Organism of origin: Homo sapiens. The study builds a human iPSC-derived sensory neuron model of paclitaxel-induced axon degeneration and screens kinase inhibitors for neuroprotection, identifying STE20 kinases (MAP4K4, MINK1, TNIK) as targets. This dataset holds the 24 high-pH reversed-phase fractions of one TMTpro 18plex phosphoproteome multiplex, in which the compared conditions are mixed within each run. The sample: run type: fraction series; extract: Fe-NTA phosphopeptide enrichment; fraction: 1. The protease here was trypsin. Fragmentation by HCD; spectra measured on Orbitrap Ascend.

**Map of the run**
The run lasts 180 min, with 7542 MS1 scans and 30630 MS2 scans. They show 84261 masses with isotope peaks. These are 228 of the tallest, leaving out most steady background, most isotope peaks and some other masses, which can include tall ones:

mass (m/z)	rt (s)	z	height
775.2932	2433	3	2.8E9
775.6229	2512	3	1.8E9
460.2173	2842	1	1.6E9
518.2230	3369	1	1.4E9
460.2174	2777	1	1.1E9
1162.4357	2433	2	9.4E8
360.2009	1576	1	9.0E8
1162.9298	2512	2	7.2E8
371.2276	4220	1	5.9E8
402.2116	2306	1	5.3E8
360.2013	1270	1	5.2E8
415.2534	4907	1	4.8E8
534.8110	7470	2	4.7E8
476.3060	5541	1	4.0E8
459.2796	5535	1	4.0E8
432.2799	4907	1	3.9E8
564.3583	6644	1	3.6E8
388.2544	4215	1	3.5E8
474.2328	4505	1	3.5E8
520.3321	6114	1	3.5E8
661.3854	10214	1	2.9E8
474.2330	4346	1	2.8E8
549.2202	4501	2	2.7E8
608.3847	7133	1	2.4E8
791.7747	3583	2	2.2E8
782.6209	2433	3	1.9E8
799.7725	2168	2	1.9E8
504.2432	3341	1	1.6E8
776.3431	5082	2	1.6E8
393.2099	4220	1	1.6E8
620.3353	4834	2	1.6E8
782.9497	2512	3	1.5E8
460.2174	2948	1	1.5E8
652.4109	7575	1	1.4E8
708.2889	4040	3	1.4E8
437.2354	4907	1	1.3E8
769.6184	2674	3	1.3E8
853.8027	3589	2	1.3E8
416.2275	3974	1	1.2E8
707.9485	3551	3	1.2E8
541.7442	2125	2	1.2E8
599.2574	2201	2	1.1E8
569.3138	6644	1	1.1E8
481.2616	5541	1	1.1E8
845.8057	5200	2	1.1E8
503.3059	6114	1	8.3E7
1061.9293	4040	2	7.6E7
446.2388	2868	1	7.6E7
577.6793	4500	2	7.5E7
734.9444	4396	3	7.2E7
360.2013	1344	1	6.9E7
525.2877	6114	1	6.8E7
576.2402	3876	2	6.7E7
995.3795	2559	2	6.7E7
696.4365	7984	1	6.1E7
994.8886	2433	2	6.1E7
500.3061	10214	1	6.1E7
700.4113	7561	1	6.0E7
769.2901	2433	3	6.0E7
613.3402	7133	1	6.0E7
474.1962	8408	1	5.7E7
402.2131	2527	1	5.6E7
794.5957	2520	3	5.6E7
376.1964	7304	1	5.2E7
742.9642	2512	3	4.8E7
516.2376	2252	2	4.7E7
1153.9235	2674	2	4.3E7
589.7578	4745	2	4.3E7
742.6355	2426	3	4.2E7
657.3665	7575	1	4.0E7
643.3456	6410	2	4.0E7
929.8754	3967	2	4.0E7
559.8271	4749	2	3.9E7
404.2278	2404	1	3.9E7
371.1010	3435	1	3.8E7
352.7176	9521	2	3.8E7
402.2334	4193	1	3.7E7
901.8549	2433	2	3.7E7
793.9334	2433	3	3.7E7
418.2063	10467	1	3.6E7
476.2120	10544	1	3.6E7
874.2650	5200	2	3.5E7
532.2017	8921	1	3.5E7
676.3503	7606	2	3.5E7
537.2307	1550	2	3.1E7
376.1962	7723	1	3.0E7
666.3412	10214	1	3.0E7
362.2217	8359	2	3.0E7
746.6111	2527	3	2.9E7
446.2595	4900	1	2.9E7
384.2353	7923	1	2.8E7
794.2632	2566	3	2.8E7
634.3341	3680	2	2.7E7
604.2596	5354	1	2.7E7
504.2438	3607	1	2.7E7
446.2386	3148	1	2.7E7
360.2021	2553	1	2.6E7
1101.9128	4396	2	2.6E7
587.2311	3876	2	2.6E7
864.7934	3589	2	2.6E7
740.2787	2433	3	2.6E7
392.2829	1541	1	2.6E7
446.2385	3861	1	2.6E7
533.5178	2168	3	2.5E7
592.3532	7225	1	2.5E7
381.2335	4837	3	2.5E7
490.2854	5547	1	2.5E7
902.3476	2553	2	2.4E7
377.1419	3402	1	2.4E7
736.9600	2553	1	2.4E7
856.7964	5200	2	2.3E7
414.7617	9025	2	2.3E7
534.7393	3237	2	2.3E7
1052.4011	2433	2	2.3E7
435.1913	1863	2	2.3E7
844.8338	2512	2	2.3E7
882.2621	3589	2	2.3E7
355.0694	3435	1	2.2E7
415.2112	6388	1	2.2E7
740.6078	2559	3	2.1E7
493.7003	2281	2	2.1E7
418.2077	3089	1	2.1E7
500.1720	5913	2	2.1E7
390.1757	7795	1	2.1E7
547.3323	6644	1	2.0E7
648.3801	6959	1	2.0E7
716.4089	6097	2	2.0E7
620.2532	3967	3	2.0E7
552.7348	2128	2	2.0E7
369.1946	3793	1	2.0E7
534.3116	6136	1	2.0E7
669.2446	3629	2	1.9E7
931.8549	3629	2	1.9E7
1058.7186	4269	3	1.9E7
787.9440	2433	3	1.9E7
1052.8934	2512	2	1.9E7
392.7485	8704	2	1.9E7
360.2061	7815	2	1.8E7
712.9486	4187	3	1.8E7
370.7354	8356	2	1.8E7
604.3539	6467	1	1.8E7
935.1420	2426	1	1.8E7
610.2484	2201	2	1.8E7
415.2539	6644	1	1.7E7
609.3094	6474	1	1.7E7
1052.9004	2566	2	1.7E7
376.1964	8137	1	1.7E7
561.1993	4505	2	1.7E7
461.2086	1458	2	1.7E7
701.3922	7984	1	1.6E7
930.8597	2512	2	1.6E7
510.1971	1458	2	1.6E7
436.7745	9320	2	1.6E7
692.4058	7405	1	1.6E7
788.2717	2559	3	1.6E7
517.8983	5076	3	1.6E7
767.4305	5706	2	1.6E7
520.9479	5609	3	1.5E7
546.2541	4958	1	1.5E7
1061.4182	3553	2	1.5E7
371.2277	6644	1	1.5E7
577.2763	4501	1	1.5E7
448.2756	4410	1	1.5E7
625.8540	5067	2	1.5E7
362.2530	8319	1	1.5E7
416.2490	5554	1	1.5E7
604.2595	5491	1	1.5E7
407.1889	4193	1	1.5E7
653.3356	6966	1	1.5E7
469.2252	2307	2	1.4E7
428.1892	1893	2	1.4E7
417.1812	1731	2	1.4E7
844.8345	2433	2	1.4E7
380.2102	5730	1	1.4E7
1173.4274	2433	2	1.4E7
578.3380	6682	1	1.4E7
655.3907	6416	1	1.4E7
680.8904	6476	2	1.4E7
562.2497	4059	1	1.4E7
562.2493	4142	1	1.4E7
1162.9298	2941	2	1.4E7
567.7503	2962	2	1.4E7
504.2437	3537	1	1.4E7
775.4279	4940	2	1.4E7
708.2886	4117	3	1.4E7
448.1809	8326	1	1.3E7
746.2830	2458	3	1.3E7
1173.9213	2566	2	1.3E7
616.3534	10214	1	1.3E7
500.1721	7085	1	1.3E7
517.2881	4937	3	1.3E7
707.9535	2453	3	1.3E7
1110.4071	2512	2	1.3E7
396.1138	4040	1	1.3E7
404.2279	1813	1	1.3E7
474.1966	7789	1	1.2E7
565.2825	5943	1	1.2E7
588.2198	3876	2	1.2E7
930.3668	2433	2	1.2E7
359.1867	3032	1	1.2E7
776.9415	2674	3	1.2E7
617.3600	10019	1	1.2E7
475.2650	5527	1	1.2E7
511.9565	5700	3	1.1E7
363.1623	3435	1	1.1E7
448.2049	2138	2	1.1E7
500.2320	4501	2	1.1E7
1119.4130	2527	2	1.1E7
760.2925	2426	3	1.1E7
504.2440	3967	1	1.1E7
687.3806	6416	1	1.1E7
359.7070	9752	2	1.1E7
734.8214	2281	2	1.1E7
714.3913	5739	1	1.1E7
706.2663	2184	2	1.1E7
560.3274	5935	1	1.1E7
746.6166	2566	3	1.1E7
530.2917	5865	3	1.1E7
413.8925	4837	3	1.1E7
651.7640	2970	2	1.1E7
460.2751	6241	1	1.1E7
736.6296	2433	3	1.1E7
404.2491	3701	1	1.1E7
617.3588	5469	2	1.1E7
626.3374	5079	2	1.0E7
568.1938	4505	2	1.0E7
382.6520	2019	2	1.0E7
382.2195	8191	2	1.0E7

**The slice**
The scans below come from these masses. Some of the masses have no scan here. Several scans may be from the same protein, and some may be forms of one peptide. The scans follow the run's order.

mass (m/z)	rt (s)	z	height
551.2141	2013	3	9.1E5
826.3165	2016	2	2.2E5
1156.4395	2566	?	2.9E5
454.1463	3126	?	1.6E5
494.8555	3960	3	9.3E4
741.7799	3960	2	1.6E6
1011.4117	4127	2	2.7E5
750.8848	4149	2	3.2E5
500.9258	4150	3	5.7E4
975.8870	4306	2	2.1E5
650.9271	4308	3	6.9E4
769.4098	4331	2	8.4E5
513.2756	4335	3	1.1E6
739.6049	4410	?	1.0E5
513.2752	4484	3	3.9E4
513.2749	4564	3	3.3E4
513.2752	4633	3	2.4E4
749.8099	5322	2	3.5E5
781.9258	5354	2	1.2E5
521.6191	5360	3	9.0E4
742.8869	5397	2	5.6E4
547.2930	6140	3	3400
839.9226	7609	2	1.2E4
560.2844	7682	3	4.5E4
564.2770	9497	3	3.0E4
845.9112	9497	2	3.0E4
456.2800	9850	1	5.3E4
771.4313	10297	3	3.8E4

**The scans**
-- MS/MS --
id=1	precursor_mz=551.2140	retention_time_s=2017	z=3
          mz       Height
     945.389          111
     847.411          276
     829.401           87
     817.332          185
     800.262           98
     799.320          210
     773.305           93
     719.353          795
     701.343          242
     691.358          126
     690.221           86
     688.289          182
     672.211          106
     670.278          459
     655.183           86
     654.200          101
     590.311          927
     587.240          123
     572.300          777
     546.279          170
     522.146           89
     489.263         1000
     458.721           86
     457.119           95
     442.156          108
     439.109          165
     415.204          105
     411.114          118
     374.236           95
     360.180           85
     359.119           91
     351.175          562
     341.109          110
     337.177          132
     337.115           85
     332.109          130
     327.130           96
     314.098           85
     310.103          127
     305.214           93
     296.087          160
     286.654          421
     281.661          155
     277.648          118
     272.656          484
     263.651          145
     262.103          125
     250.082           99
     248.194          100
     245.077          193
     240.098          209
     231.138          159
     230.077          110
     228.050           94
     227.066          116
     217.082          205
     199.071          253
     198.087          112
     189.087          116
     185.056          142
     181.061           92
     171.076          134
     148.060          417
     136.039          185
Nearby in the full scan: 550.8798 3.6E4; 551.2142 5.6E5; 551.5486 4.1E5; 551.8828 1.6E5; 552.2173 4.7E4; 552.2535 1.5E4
Labelled peaks: 148.060 (y1 +E); 262.103 (y2 +N); 587.240 (b2 +(+304.21)-S(+79.97)D); 688.289 (b3 +T); 817.332 (b4 +E); 945.389 (b5 +Q); 245.077 (y2-NH3); 359.119 (y3-NH3); 690.221 (y6-NH3); 489.263 (b2-H3PO4); 590.311 (b3-H3PO4); 670.278 (b3-H2O); 719.353 (b4-H3PO4); 799.320 (b4-H2O); 847.411 (b5-H3PO4); 314.098 (int SED-H2O); 332.109 (int SED); 305.214 (intact tag)
Sequences that fit:
  (+304.21)-S(+79.97)DTEQSEDNNE: 0.95
Source protein: Ankyrin-2 (ANK2, Q01484)

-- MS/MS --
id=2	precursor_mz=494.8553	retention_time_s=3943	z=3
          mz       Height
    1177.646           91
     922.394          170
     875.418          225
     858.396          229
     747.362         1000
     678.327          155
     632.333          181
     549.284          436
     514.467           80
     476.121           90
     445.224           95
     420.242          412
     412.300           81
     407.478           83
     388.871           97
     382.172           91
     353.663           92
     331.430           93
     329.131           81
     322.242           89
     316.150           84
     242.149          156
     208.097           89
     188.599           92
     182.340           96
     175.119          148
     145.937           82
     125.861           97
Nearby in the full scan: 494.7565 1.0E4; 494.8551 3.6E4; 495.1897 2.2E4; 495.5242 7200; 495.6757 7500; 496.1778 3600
Labelled peaks: 420.242 (b1 +(+304.21)-D); 549.284 (b2 +E); 678.327 (b3 +E); 922.394 (b5 +ED); 316.150 (y3-H3PO4)
Sequences that fit:
  (+304.21)-DEEEDM(+15.99)S(+79.97)LD: 0.99
Source protein: Proteasomal ubiquitin receptor ADRM1 (ADRM1, Q16186)

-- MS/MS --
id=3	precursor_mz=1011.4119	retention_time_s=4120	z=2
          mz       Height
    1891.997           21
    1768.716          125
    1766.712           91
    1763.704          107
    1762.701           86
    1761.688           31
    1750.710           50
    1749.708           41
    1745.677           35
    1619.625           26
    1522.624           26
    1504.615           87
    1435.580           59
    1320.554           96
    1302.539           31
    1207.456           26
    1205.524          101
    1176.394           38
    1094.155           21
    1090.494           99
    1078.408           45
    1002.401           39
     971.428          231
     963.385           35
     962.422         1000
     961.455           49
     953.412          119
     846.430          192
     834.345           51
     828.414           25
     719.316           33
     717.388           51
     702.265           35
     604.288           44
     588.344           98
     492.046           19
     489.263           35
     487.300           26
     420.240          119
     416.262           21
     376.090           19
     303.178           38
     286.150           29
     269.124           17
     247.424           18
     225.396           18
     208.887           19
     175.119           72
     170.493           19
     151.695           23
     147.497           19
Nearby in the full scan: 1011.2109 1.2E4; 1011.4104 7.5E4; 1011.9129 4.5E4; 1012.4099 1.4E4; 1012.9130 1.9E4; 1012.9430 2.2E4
Labelled peaks: 175.119 (y1 +R); 303.178 (y2 +Q); 416.262 (y3 +I); 487.300 (y4 +A); 588.344 (y5 +T); 717.388 (y6 +E); 846.430 (y7 +E); 961.455 (y8 +D); 1090.494 (y9 +E); 1205.524 (y10 +D); 1320.554 (y11 +D); 1435.580 (y12 +D); 420.240 (b1 +(+304.21)-D); 702.265 (b3 +S(+79.97)D); 1176.394 (b7); 286.150 (y2-NH3); 828.414 (y7-H2O); 1302.539 (y11-H2O); 1504.615 (y13-H3PO4); 489.263 (b2-H3PO4); 604.288 (b3-H3PO4); 719.316 (b4-H3PO4); 834.345 (b5-H3PO4); 963.385 (b6-H3PO4); 1078.408 (b7-H3PO4); 1207.456 (b8-H3PO4); 1749.708 (b13-H3PO4); 962.422 (precursor-H3PO4++); 1002.401 (precursor-H2O++); 1750.710 (b13-H3PO4 isotope)
Sequences that fit:
  (+304.21)-DS(+79.97)DDDEDEETAIQR: 0.99
Source protein: Abscission/NoCut checkpoint regulator (ZFYVE19, Q96K21)

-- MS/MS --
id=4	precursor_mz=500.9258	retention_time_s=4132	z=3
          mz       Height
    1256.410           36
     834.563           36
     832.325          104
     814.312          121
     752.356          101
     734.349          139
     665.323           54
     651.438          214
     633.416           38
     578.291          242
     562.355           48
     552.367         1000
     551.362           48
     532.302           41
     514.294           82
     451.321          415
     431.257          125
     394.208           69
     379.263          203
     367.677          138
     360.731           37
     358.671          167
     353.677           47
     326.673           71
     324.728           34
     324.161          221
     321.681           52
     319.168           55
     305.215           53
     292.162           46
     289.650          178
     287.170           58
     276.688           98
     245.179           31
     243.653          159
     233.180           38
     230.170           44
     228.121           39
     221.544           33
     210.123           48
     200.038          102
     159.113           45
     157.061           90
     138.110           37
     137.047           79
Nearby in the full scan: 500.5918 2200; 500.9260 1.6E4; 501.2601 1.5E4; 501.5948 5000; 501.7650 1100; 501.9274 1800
Labelled peaks: 451.321 (y1 +K(+304.21)); 552.367 (y2 +T); 276.688 (y2++); 651.438 (y3 +V); 633.416 (y3-H2O); 360.731 (y4-H2O++); 431.257 (b2-H3PO4); 578.291 (b3-H3PO4); 665.323 (b4-H3PO4); 752.356 (b5-H3PO4); 832.325 (b5-H2O); 305.215 (intact tag)
Sequences that fit:
  (+304.21)-GS(+79.97)M(+15.99)SSVTK(+304.21): 0.95
Source protein: Semaphorin-6A (SEMA6A, Q9H2E6)

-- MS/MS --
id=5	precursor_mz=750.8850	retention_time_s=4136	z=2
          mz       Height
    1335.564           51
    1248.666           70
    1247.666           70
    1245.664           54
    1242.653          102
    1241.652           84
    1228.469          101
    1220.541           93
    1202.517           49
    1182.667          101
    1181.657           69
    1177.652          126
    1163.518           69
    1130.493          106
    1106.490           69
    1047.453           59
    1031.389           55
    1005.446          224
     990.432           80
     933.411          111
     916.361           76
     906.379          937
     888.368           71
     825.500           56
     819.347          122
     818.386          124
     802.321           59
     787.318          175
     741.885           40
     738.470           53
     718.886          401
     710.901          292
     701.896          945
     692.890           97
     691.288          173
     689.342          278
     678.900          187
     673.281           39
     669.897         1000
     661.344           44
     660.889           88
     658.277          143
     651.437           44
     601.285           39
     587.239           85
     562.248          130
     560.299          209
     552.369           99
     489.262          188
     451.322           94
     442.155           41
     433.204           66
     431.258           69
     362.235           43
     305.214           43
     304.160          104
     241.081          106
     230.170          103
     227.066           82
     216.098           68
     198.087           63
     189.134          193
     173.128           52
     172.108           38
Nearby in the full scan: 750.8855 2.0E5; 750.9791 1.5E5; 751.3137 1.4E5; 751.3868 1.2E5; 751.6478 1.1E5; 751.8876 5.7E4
Same neutral mass as scan 4, at another charge and at about the same time. Shared peaks include scan 4's y1, y2 and y3.
Labelled peaks: 451.322 (y1 +K(+304.21)); 552.369 (y2 +T); 651.437 (y3 +V); 738.470 (y4 +S); 825.500 (y5 +S); 362.235 (b1 +(+304.21)-G); 431.258 (b2-H3PO4); 701.896 (precursor-H3PO4++); 718.886 (precursor-CH4SO++); 741.885 (precursor-H2O++); 305.214 (intact tag)
Sequences that fit:
  (+304.21)-GS(+79.97)M(+15.99)SSVTK(+304.21): 0.98
Source protein: Semaphorin-6A (SEMA6A, Q9H2E6)

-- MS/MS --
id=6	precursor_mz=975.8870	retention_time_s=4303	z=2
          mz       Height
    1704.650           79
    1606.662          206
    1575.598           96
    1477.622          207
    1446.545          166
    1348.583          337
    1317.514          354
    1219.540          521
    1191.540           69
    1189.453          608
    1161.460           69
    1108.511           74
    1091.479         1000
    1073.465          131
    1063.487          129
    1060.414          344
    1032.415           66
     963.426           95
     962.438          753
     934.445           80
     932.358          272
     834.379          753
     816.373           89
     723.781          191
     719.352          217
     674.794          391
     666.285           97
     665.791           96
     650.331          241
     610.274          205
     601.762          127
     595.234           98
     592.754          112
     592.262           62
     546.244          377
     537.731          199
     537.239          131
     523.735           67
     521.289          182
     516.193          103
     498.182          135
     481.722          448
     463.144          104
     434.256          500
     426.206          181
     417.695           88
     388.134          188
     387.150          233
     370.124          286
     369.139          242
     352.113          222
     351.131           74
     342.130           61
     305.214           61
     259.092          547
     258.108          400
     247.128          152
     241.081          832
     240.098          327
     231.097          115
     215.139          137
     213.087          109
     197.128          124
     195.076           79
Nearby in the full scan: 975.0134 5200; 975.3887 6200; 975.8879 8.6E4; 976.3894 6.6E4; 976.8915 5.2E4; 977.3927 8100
Labelled peaks: 247.128 (y2 +ID); 434.256 (b1 +(+304.21)-E); 521.289 (b2 +S); 650.331 (b3 +E); 932.358 (b5 +S(+79.97)D); 1060.414 (b6 +Q); 1189.453 (b7 +E); 1317.514 (b8 +Q); 1446.545 (b9 +E); 1575.598 (b10 +E); 1704.650 (b11 +E); 719.352 (b4-H3PO4); 834.379 (b5-H3PO4); 962.438 (b6-H3PO4); 1091.479 (b7-H3PO4); 1219.540 (b8-H3PO4); 1348.583 (b9-H3PO4); 1477.622 (b10-H3PO4); 1606.662 (b11-H3PO4); 1032.415 (a6); 1161.460 (a7); 231.097 (int EE-CO); 240.098 (int QE-H2O); 241.081 (int EE-H2O); 258.108 (int QE); 259.092 (int EE); 369.139 (int EQE-H2O); 370.124 (int EEE-H2O); 387.150 (int EQE); 388.134 (int EEE); 516.193 (int EQEE); 305.214 (intact tag)
Sequences that fit:
  (+304.21)-ESES(+79.97)DQEQEEEID: 0.99
Source protein: Ankyrin-2 (ANK2, Q01484)

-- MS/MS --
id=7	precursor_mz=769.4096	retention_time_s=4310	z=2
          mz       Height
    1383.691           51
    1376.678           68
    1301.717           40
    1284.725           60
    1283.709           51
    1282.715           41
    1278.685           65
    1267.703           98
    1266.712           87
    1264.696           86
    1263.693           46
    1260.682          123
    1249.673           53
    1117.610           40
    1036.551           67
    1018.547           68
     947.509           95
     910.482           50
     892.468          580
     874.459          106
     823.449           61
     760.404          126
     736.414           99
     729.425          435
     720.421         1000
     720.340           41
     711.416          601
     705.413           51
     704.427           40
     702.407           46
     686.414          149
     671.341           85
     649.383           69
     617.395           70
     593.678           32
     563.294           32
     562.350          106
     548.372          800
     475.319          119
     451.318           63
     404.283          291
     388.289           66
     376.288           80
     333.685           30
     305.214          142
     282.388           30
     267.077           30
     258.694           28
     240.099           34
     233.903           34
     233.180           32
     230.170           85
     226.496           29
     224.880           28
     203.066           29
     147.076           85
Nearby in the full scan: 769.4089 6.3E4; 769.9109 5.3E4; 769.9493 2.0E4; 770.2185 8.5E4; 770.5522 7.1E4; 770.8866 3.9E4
Labelled peaks: 451.318 (y1 +K(+304.21)); 548.372 (y2 +P); 404.283 (b1 +(+304.21)-V); 475.319 (b2 +A); 562.350 (b3 +S); 649.383 (b4 +S); 736.414 (b5 +S); 823.449 (b6 +S); 617.395 (y3-H3PO4); 704.427 (y4-H3PO4); 1036.551 (y8-H3PO4); 892.468 (b7-H3PO4); 376.288 (a1); 720.421 (precursor-H3PO4++); 760.404 (precursor-H2O++); 305.214 (intact tag)
Sequences that fit:
  (+304.21)-VASSSSS(+79.97)PK(+304.21): 0.99
Source protein: Probable JmjC domain-containing histone demethylation protein 2C (JMJD1C, Q15652)

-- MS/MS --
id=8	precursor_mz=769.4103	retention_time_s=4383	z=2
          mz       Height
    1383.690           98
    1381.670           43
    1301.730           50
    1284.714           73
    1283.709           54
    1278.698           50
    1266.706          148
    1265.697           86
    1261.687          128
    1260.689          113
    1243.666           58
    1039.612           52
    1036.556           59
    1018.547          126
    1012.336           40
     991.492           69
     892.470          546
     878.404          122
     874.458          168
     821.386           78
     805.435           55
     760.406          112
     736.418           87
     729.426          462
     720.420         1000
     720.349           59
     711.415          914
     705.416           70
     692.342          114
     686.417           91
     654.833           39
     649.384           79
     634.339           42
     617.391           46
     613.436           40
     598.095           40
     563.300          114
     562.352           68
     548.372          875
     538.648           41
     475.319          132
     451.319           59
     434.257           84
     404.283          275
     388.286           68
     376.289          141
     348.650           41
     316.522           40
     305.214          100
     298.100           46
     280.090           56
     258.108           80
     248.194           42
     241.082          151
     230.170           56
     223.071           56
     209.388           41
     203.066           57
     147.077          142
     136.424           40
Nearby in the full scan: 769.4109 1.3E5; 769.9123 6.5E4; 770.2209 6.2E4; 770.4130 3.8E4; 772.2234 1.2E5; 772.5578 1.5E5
The same precursor as scan 7. The peaks in common include that scan's b1, b2, b3, b4, b5, y1 and y2.
Labelled peaks: 451.319 (y1 +K(+304.21)); 548.372 (y2 +P); 404.283 (b1 +(+304.21)-V); 475.319 (b2 +A); 562.352 (b3 +S); 649.384 (b4 +S); 736.418 (b5 +S); 617.391 (y3-H3PO4); 1036.556 (y8-H3PO4); 805.435 (b6-H2O); 892.470 (b7-H3PO4); 376.289 (a1); 720.420 (precursor-H3PO4++); 760.406 (precursor-H2O++); 305.214 (intact tag)
Sequences that fit:
  (+304.21)-VASSSSS(+79.97)PK(+304.21): 0.90
  (+304.21)-VASSSS(+79.97)SPK(+304.21): 0.05
Source protein: Probable JmjC domain-containing histone demethylation protein 2C (JMJD1C, Q15652)

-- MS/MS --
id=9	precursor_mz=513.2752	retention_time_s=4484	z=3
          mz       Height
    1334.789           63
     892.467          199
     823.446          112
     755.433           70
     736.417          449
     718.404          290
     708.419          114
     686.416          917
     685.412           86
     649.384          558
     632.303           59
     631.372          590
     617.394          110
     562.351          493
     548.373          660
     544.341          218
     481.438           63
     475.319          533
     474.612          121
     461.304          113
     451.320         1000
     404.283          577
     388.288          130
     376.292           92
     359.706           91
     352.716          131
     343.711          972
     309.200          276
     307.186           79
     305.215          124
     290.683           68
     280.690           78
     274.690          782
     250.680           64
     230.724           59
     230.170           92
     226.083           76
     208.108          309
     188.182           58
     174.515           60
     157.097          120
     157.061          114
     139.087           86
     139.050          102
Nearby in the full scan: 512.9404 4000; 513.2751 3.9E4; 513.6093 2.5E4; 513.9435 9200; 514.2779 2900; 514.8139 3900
The same neutral mass as scan 7, at another charge, but 3 min later. The peaks in common include that scan's b1, b2, b3, b4, b5, b6, y1 and y2.
Labelled peaks: 451.320 (y1 +K(+304.21)); 548.373 (y2 +P); 274.690 (y2++); 404.283 (b1 +(+304.21)-V); 475.319 (b2 +A); 562.351 (b3 +S); 649.384 (b4 +S); 736.417 (b5 +S); 823.446 (b6 +S); 617.394 (y3-H3PO4); 309.200 (y3-H3PO4++); 352.716 (y4-H3PO4++); 544.341 (b3-H2O); 631.372 (b4-H2O); 718.404 (b5-H2O); 892.467 (b7-H3PO4); 376.292 (a1); 708.419 (a5); 305.215 (intact tag)
Sequences that fit:
  (+304.21)-VASSSSS(+79.97)PK(+304.21): 0.99
Source protein: Probable JmjC domain-containing histone demethylation protein 2C (JMJD1C, Q15652)

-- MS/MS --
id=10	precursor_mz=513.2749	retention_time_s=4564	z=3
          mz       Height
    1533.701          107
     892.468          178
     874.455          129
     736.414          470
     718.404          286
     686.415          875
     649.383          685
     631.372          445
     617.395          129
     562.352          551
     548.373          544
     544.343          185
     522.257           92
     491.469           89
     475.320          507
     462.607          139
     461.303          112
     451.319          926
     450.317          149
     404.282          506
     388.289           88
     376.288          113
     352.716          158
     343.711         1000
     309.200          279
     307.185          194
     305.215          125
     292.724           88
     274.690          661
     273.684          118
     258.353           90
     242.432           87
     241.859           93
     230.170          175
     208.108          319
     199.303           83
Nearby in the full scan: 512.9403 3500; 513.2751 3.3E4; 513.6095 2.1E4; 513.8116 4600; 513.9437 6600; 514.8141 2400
Same precursor as scan 9. Recurring here: that scan's b1, b2, b3, b4, b5, y1, y2 and y2++.
Labelled peaks: 451.319 (y1 +K(+304.21)); 548.373 (y2 +P); 274.690 (y2++); 404.282 (b1 +(+304.21)-V); 475.320 (b2 +A); 562.352 (b3 +S); 649.383 (b4 +S); 736.414 (b5 +S); 617.395 (y3-H3PO4); 309.200 (y3-H3PO4++); 352.716 (y4-H3PO4++); 544.343 (b3-H2O); 631.372 (b4-H2O); 718.404 (b5-H2O); 892.468 (b7-H3PO4); 376.288 (a1); 305.215 (intact tag)
Sequences that fit:
  (+304.21)-VASSSSS(+79.97)PK(+304.21): 0.99
Source protein: Probable JmjC domain-containing histone demethylation protein 2C (JMJD1C, Q15652)

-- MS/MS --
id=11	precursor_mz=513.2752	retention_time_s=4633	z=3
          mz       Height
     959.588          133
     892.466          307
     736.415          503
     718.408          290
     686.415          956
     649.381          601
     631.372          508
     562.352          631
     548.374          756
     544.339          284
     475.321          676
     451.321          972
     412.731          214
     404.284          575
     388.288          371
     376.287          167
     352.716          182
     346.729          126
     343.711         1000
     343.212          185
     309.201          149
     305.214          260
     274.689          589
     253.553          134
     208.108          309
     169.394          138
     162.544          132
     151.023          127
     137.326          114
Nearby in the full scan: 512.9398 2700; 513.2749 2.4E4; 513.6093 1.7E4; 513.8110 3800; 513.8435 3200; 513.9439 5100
The same precursor as scan 9, but 2 min later. The peaks in common include scan 9's b1, b2, b3, b4, b5, y1, y2 and y2++.
Labelled peaks: 451.321 (y1 +K(+304.21)); 548.374 (y2 +P); 274.689 (y2++); 404.284 (b1 +(+304.21)-V); 475.321 (b2 +A); 562.352 (b3 +S); 649.381 (b4 +S); 736.415 (b5 +S); 309.201 (y3-H3PO4++); 352.716 (y4-H3PO4++); 544.339 (b3-H2O); 631.372 (b4-H2O); 718.408 (b5-H2O); 892.466 (b7-H3PO4); 376.287 (a1); 305.214 (intact tag)
Sequences that fit:
  (+304.21)-VASSSSS(+79.97)PK(+304.21): 0.98
Source protein: Probable JmjC domain-containing histone demethylation protein 2C (JMJD1C, Q15652)

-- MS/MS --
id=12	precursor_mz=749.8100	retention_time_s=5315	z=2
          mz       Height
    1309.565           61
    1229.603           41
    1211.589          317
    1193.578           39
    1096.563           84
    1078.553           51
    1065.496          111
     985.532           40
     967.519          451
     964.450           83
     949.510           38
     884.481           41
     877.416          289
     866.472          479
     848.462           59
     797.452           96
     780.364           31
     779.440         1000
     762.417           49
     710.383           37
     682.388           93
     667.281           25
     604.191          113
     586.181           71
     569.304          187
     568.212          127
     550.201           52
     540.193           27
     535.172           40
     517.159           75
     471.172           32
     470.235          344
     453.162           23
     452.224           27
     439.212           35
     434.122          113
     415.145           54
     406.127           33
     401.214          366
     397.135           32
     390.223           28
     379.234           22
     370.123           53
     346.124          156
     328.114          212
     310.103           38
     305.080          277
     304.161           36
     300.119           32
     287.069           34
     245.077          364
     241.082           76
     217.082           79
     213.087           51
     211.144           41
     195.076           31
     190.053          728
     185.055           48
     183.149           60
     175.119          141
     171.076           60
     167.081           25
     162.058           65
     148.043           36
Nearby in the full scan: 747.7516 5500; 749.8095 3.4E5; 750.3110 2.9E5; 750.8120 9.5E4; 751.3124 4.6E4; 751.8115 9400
Labelled peaks: 175.119 (y1 +R); 304.161 (y2 +E); 401.214 (y3 +P); 568.212 (y4 +S(+79.97)); 667.281 (y5 +V); 780.364 (y6 +L); 877.416 (y7 +P); 439.212 (y7++); 964.450 (y8 +S); 1065.496 (y9 +T); 1309.565 (y11 +DE); 190.053 (b1 +(+42.01)-M(+15.99)); 305.080 (b2 +D); 434.122 (b3 +E); 535.172 (b4 +T); 470.235 (y4-H3PO4); 550.201 (y4-H2O); 569.304 (y5-H3PO4); 682.388 (y6-H3PO4); 779.440 (y7-H3PO4); 390.223 (y7-H3PO4++); 866.472 (y8-H3PO4); 967.519 (y9-H3PO4); 1096.563 (y10-H3PO4); 1211.589 (y11-H3PO4); 241.082 (b2-CH4SO); 287.069 (b2-H2O); 370.123 (b3-CH4SO); 471.172 (b4-CH4SO); 517.159 (b4-H2O); 604.191 (b5-H2O); 162.058 (a1); 406.127 (a3); 183.149 (int PL-CO); 211.144 (int PL); 217.082 (int DE-CO); 245.077 (int DE); 328.114 (int DET-H2O); 346.124 (int DET)
Sequences that fit:
  (+42.01)-M(+15.99)DETSPLVS(+79.97)PER: 0.99
Source protein: Phosphatidylinositol 4-kinase type 2-alpha (PI4K2A, Q9BTU6)

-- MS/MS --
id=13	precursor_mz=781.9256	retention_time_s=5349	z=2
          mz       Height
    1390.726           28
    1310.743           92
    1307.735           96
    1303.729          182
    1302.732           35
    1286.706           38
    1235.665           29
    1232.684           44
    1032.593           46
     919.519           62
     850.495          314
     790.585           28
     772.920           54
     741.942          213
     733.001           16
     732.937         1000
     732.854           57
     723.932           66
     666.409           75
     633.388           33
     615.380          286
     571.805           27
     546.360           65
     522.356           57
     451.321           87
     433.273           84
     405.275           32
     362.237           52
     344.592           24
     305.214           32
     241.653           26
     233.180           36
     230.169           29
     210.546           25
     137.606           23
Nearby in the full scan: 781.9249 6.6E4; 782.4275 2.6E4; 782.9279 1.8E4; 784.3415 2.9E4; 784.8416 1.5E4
Labelled peaks: 451.321 (y1 +K(+304.21)); 522.356 (y2 +A); 666.409 (y4 +GS); 850.495 (y6 +PS); 362.237 (b1 +(+304.21)-G); 433.273 (b2 +A); 546.360 (b3 +L); 919.519 (y7-H3PO4); 1032.593 (y8-H3PO4); 615.380 (b4-H3PO4); 405.275 (a2); 732.937 (precursor-H3PO4++); 772.920 (precursor-H2O++); 305.214 (intact tag)
Sequences that fit:
  (+304.21)-GALS(+79.97)PSGSAK(+304.21): 0.95
Source protein: T-box transcription factor TBX2 (TBX2, Q13207)

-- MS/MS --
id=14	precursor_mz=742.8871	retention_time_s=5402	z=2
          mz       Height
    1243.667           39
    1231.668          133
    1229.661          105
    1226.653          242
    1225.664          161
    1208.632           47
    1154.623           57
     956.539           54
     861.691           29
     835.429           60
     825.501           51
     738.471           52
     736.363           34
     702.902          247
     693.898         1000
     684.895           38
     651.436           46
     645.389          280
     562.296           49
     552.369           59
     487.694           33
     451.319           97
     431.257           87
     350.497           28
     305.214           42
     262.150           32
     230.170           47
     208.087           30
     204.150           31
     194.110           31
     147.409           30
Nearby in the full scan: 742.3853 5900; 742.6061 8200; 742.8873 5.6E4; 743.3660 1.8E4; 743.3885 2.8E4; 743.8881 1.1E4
Compared with scan 5, this peptide measures about 16.00 Da lighter. Shared peaks include scan 5's y1, y2, y3, y4 and y5.
Labelled peaks: 451.319 (y1 +K(+304.21)); 552.369 (y2 +T); 651.436 (y3 +V); 738.471 (y4 +S); 825.501 (y5 +S); 956.539 (y6 +M); 431.257 (b2-H3PO4); 562.296 (b3-H3PO4); 736.363 (b5-H3PO4); 835.429 (b6-H3PO4); 693.898 (precursor-H3PO4++); 305.214 (intact tag)
Sequences that fit:
  (+304.21)-GS(+79.97)MSSVTK(+304.21): 0.99
Source protein: Semaphorin-6A (SEMA6A, Q9H2E6)

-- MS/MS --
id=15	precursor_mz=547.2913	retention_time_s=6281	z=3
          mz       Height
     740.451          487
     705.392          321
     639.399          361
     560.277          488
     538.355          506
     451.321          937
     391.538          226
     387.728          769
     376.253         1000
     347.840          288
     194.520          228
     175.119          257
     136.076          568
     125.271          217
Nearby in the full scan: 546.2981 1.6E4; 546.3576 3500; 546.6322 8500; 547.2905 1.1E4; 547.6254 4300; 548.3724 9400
Labelled peaks: 451.321 (y1 +K(+304.21)); 538.355 (y2 +S); 639.399 (y3 +T); 740.451 (y4 +T); 376.253 (b1 +(+304.21)-A); 705.392 (b4-H3PO4); 136.076 (Imm-Y)
Sequences that fit:
  (+304.21)-APYS(+79.97)PTTSK(+304.21): 0.99
Source protein: Deubiquitinating protein VCPIP1 (VCPIP1, Q96JH7)

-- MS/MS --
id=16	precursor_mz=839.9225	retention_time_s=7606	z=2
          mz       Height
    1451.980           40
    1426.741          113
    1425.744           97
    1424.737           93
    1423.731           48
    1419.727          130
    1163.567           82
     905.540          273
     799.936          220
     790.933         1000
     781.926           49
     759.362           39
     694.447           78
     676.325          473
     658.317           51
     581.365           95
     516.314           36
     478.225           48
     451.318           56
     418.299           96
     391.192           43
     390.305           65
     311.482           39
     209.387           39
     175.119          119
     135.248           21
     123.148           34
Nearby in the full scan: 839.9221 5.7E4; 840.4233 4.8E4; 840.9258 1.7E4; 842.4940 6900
Labelled peaks: 175.119 (y1 +R); 391.192 (y3 +SE); 478.225 (y4 +S); 676.325 (y6 +PT); 418.299 (b1 +(+304.21)-L); 581.365 (b2 +Y); 694.447 (b3 +L); 658.317 (y6-H2O); 759.362 (y7-H3PO4); 1163.567 (y10-H3PO4); 905.540 (b5-H3PO4); 390.305 (a1); 790.933 (precursor-H3PO4++)
Sequences that fit:
  (+304.21)-LYLQT(+79.97)PTSSER: 0.99
Source protein: Ankyrin-2 (ANK2, Q01484)

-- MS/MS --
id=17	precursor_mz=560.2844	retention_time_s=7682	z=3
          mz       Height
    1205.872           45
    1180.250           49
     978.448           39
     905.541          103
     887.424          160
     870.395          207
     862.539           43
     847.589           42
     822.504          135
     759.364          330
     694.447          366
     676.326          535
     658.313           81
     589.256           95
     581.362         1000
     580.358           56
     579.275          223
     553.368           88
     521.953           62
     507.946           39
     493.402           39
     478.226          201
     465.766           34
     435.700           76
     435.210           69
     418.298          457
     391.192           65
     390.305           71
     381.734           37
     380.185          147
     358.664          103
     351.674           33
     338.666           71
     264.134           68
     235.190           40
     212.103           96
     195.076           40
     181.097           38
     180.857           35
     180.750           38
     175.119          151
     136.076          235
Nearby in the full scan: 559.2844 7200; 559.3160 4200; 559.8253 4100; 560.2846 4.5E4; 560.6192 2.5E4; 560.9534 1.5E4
Same neutral mass as scan 16, in a different charge state. Shared peaks include scan 16's b1, b2, b3, y1, y3, y4 and y6.
Labelled peaks: 175.119 (y1 +R); 391.192 (y3 +SE); 478.226 (y4 +S); 579.275 (y5 +T); 676.326 (y6 +P); 338.666 (y6++); 418.298 (b1 +(+304.21)-L); 581.362 (b2 +Y); 694.447 (b3 +L); 822.504 (b4 +Q); 658.313 (y6-H2O); 759.364 (y7-H3PO4); 380.185 (y7-H3PO4++); 887.424 (y8-H3PO4); 905.541 (b5-H3PO4); 390.305 (a1); 553.368 (a2); 136.076 (Imm-Y)
Sequences that fit:
  (+304.21)-LYLQT(+79.97)PTSSER: 0.99
Source protein: Ankyrin-2 (ANK2, Q01484)

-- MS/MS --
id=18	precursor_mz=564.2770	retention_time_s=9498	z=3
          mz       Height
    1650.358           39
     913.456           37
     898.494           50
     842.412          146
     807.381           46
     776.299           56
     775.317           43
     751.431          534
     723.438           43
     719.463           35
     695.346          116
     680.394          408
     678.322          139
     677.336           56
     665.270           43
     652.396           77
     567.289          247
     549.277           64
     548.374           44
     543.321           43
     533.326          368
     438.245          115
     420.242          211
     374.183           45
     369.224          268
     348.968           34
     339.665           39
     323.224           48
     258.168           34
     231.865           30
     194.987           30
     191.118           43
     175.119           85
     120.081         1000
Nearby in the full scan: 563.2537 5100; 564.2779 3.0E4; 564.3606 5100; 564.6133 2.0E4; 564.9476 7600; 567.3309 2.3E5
Labelled peaks: 175.119 (y1 +R); 369.224 (y3 +PP); 665.270 (y5 +ES(+79.97)); 420.242 (b1 +(+304.21)-D); 533.326 (b2 +L); 680.394 (b3 +F); 751.431 (b4 +A); 898.494 (b5 +F); 438.245 (y4-H3PO4); 567.289 (y5-H3PO4); 695.346 (y6-H3PO4); 775.317 (y6-H2O); 776.299 (y6-NH3); 842.412 (y7-H3PO4); 913.456 (y8-H3PO4); 652.396 (a3); 723.438 (a4); 120.081 (Imm-F)
Sequences that fit:
  (+304.21)-DLFAFQES(+79.97)PPR: 0.99
Source protein: Serine/threonine-protein kinase Nek4 (NEK4, P51957)

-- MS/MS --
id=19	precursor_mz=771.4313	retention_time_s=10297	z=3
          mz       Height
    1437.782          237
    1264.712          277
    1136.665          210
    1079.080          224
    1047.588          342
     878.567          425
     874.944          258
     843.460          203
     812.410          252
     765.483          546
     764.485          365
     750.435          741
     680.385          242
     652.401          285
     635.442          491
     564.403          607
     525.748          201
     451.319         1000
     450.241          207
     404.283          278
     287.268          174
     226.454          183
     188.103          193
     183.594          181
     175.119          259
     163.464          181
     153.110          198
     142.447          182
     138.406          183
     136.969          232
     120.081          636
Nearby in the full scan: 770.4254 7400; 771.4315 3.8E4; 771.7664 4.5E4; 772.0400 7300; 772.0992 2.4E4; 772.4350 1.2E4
Labelled peaks: 451.319 (y1 +K(+304.21)); 564.403 (y2 +I); 635.442 (y3 +A); 764.485 (y4 +E); 652.401 (b3 +(+304.21)-IFS); 765.483 (b4 +I); 878.567 (b5 +I); 1264.712 (b9); 874.944 (b13++); 120.081 (Imm-F)
Sequences that fit:
  (+304.21)-IFSIIAEGEM(+15.99)HEAIK(+304.21): 0.98
Source protein: Importin-5 (IPO5, O00410)

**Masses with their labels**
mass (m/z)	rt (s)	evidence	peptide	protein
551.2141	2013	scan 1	(+304.21)-S(+79.97)DTEQSEDNNE	ANK2
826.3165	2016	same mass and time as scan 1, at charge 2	(+304.21)-S(+79.97)DTEQSEDNNE	ANK2
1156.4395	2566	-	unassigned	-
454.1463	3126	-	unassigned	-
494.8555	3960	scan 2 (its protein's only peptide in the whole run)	(+304.21)-DEEEDM(+15.99)S(+79.97)LD	ADRM1 (rests on one peptide)
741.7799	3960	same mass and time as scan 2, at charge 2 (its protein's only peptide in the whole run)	(+304.21)-DEEEDM(+15.99)S(+79.97)LD	ADRM1 (rests on one peptide)
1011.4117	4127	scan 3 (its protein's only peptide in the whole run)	(+304.21)-DS(+79.97)DDDEDEETAIQR	ZFYVE19 (rests on one peptide)
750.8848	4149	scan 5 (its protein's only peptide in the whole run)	(+304.21)-GS(+79.97)M(+15.99)SSVTK(+304.21)	SEMA6A (rests on one peptide)
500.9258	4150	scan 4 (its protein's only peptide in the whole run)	(+304.21)-GS(+79.97)M(+15.99)SSVTK(+304.21)	SEMA6A (rests on one peptide)
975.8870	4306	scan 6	(+304.21)-ESES(+79.97)DQEQEEEID	ANK2
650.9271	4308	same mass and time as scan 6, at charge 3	(+304.21)-ESES(+79.97)DQEQEEEID	ANK2
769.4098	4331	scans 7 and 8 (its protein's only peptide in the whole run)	(+304.21)-VASSSSS(+79.97)PK(+304.21)	JMJD1C (rests on one peptide)
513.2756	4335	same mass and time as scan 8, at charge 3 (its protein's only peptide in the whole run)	(+304.21)-VASSSSS(+79.97)PK(+304.21) (site uncertain)	JMJD1C (rests on one peptide)
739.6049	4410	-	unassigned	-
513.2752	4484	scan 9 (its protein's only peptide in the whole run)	(+304.21)-VASSSSS(+79.97)PK(+304.21)	JMJD1C (rests on one peptide)
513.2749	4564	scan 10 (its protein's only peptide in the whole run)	(+304.21)-VASSSSS(+79.97)PK(+304.21)	JMJD1C (rests on one peptide)
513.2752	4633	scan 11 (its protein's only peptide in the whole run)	(+304.21)-VASSSSS(+79.97)PK(+304.21)	JMJD1C (rests on one peptide)
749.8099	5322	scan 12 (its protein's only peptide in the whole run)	(+42.01)-M(+15.99)DETSPLVS(+79.97)PER	PI4K2A (rests on one peptide)
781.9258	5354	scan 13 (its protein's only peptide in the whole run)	(+304.21)-GALS(+79.97)PSGSAK(+304.21)	TBX2 (rests on one peptide)
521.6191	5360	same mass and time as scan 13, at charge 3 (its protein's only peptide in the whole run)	(+304.21)-GALS(+79.97)PSGSAK(+304.21)	TBX2 (rests on one peptide)
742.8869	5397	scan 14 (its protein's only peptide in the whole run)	(+304.21)-GS(+79.97)MSSVTK(+304.21)	SEMA6A (rests on one peptide)
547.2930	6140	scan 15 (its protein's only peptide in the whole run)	(+304.21)-APYS(+79.97)PTTSK(+304.21)	VCPIP1 (rests on one peptide)
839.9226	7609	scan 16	(+304.21)-LYLQT(+79.97)PTSSER	ANK2
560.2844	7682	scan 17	(+304.21)-LYLQT(+79.97)PTSSER	ANK2
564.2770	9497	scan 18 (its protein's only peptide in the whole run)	(+304.21)-DLFAFQES(+79.97)PPR	NEK4 (rests on one peptide)
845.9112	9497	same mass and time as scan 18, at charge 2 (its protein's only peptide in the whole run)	(+304.21)-DLFAFQES(+79.97)PPR	NEK4 (rests on one peptide)
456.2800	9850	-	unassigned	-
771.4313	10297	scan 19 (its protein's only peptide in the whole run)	(+304.21)-IFSIIAEGEM(+15.99)HEAIK(+304.21)	IPO5 (rests on one peptide)

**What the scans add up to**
- Scans 1, 6, 16 and 17: 3 peptides of Ankyrin-2 (ANK2, Q01484). These scans cover residues 1458-1470, 3810-3820 and 3947-3957 of its 3957 residues.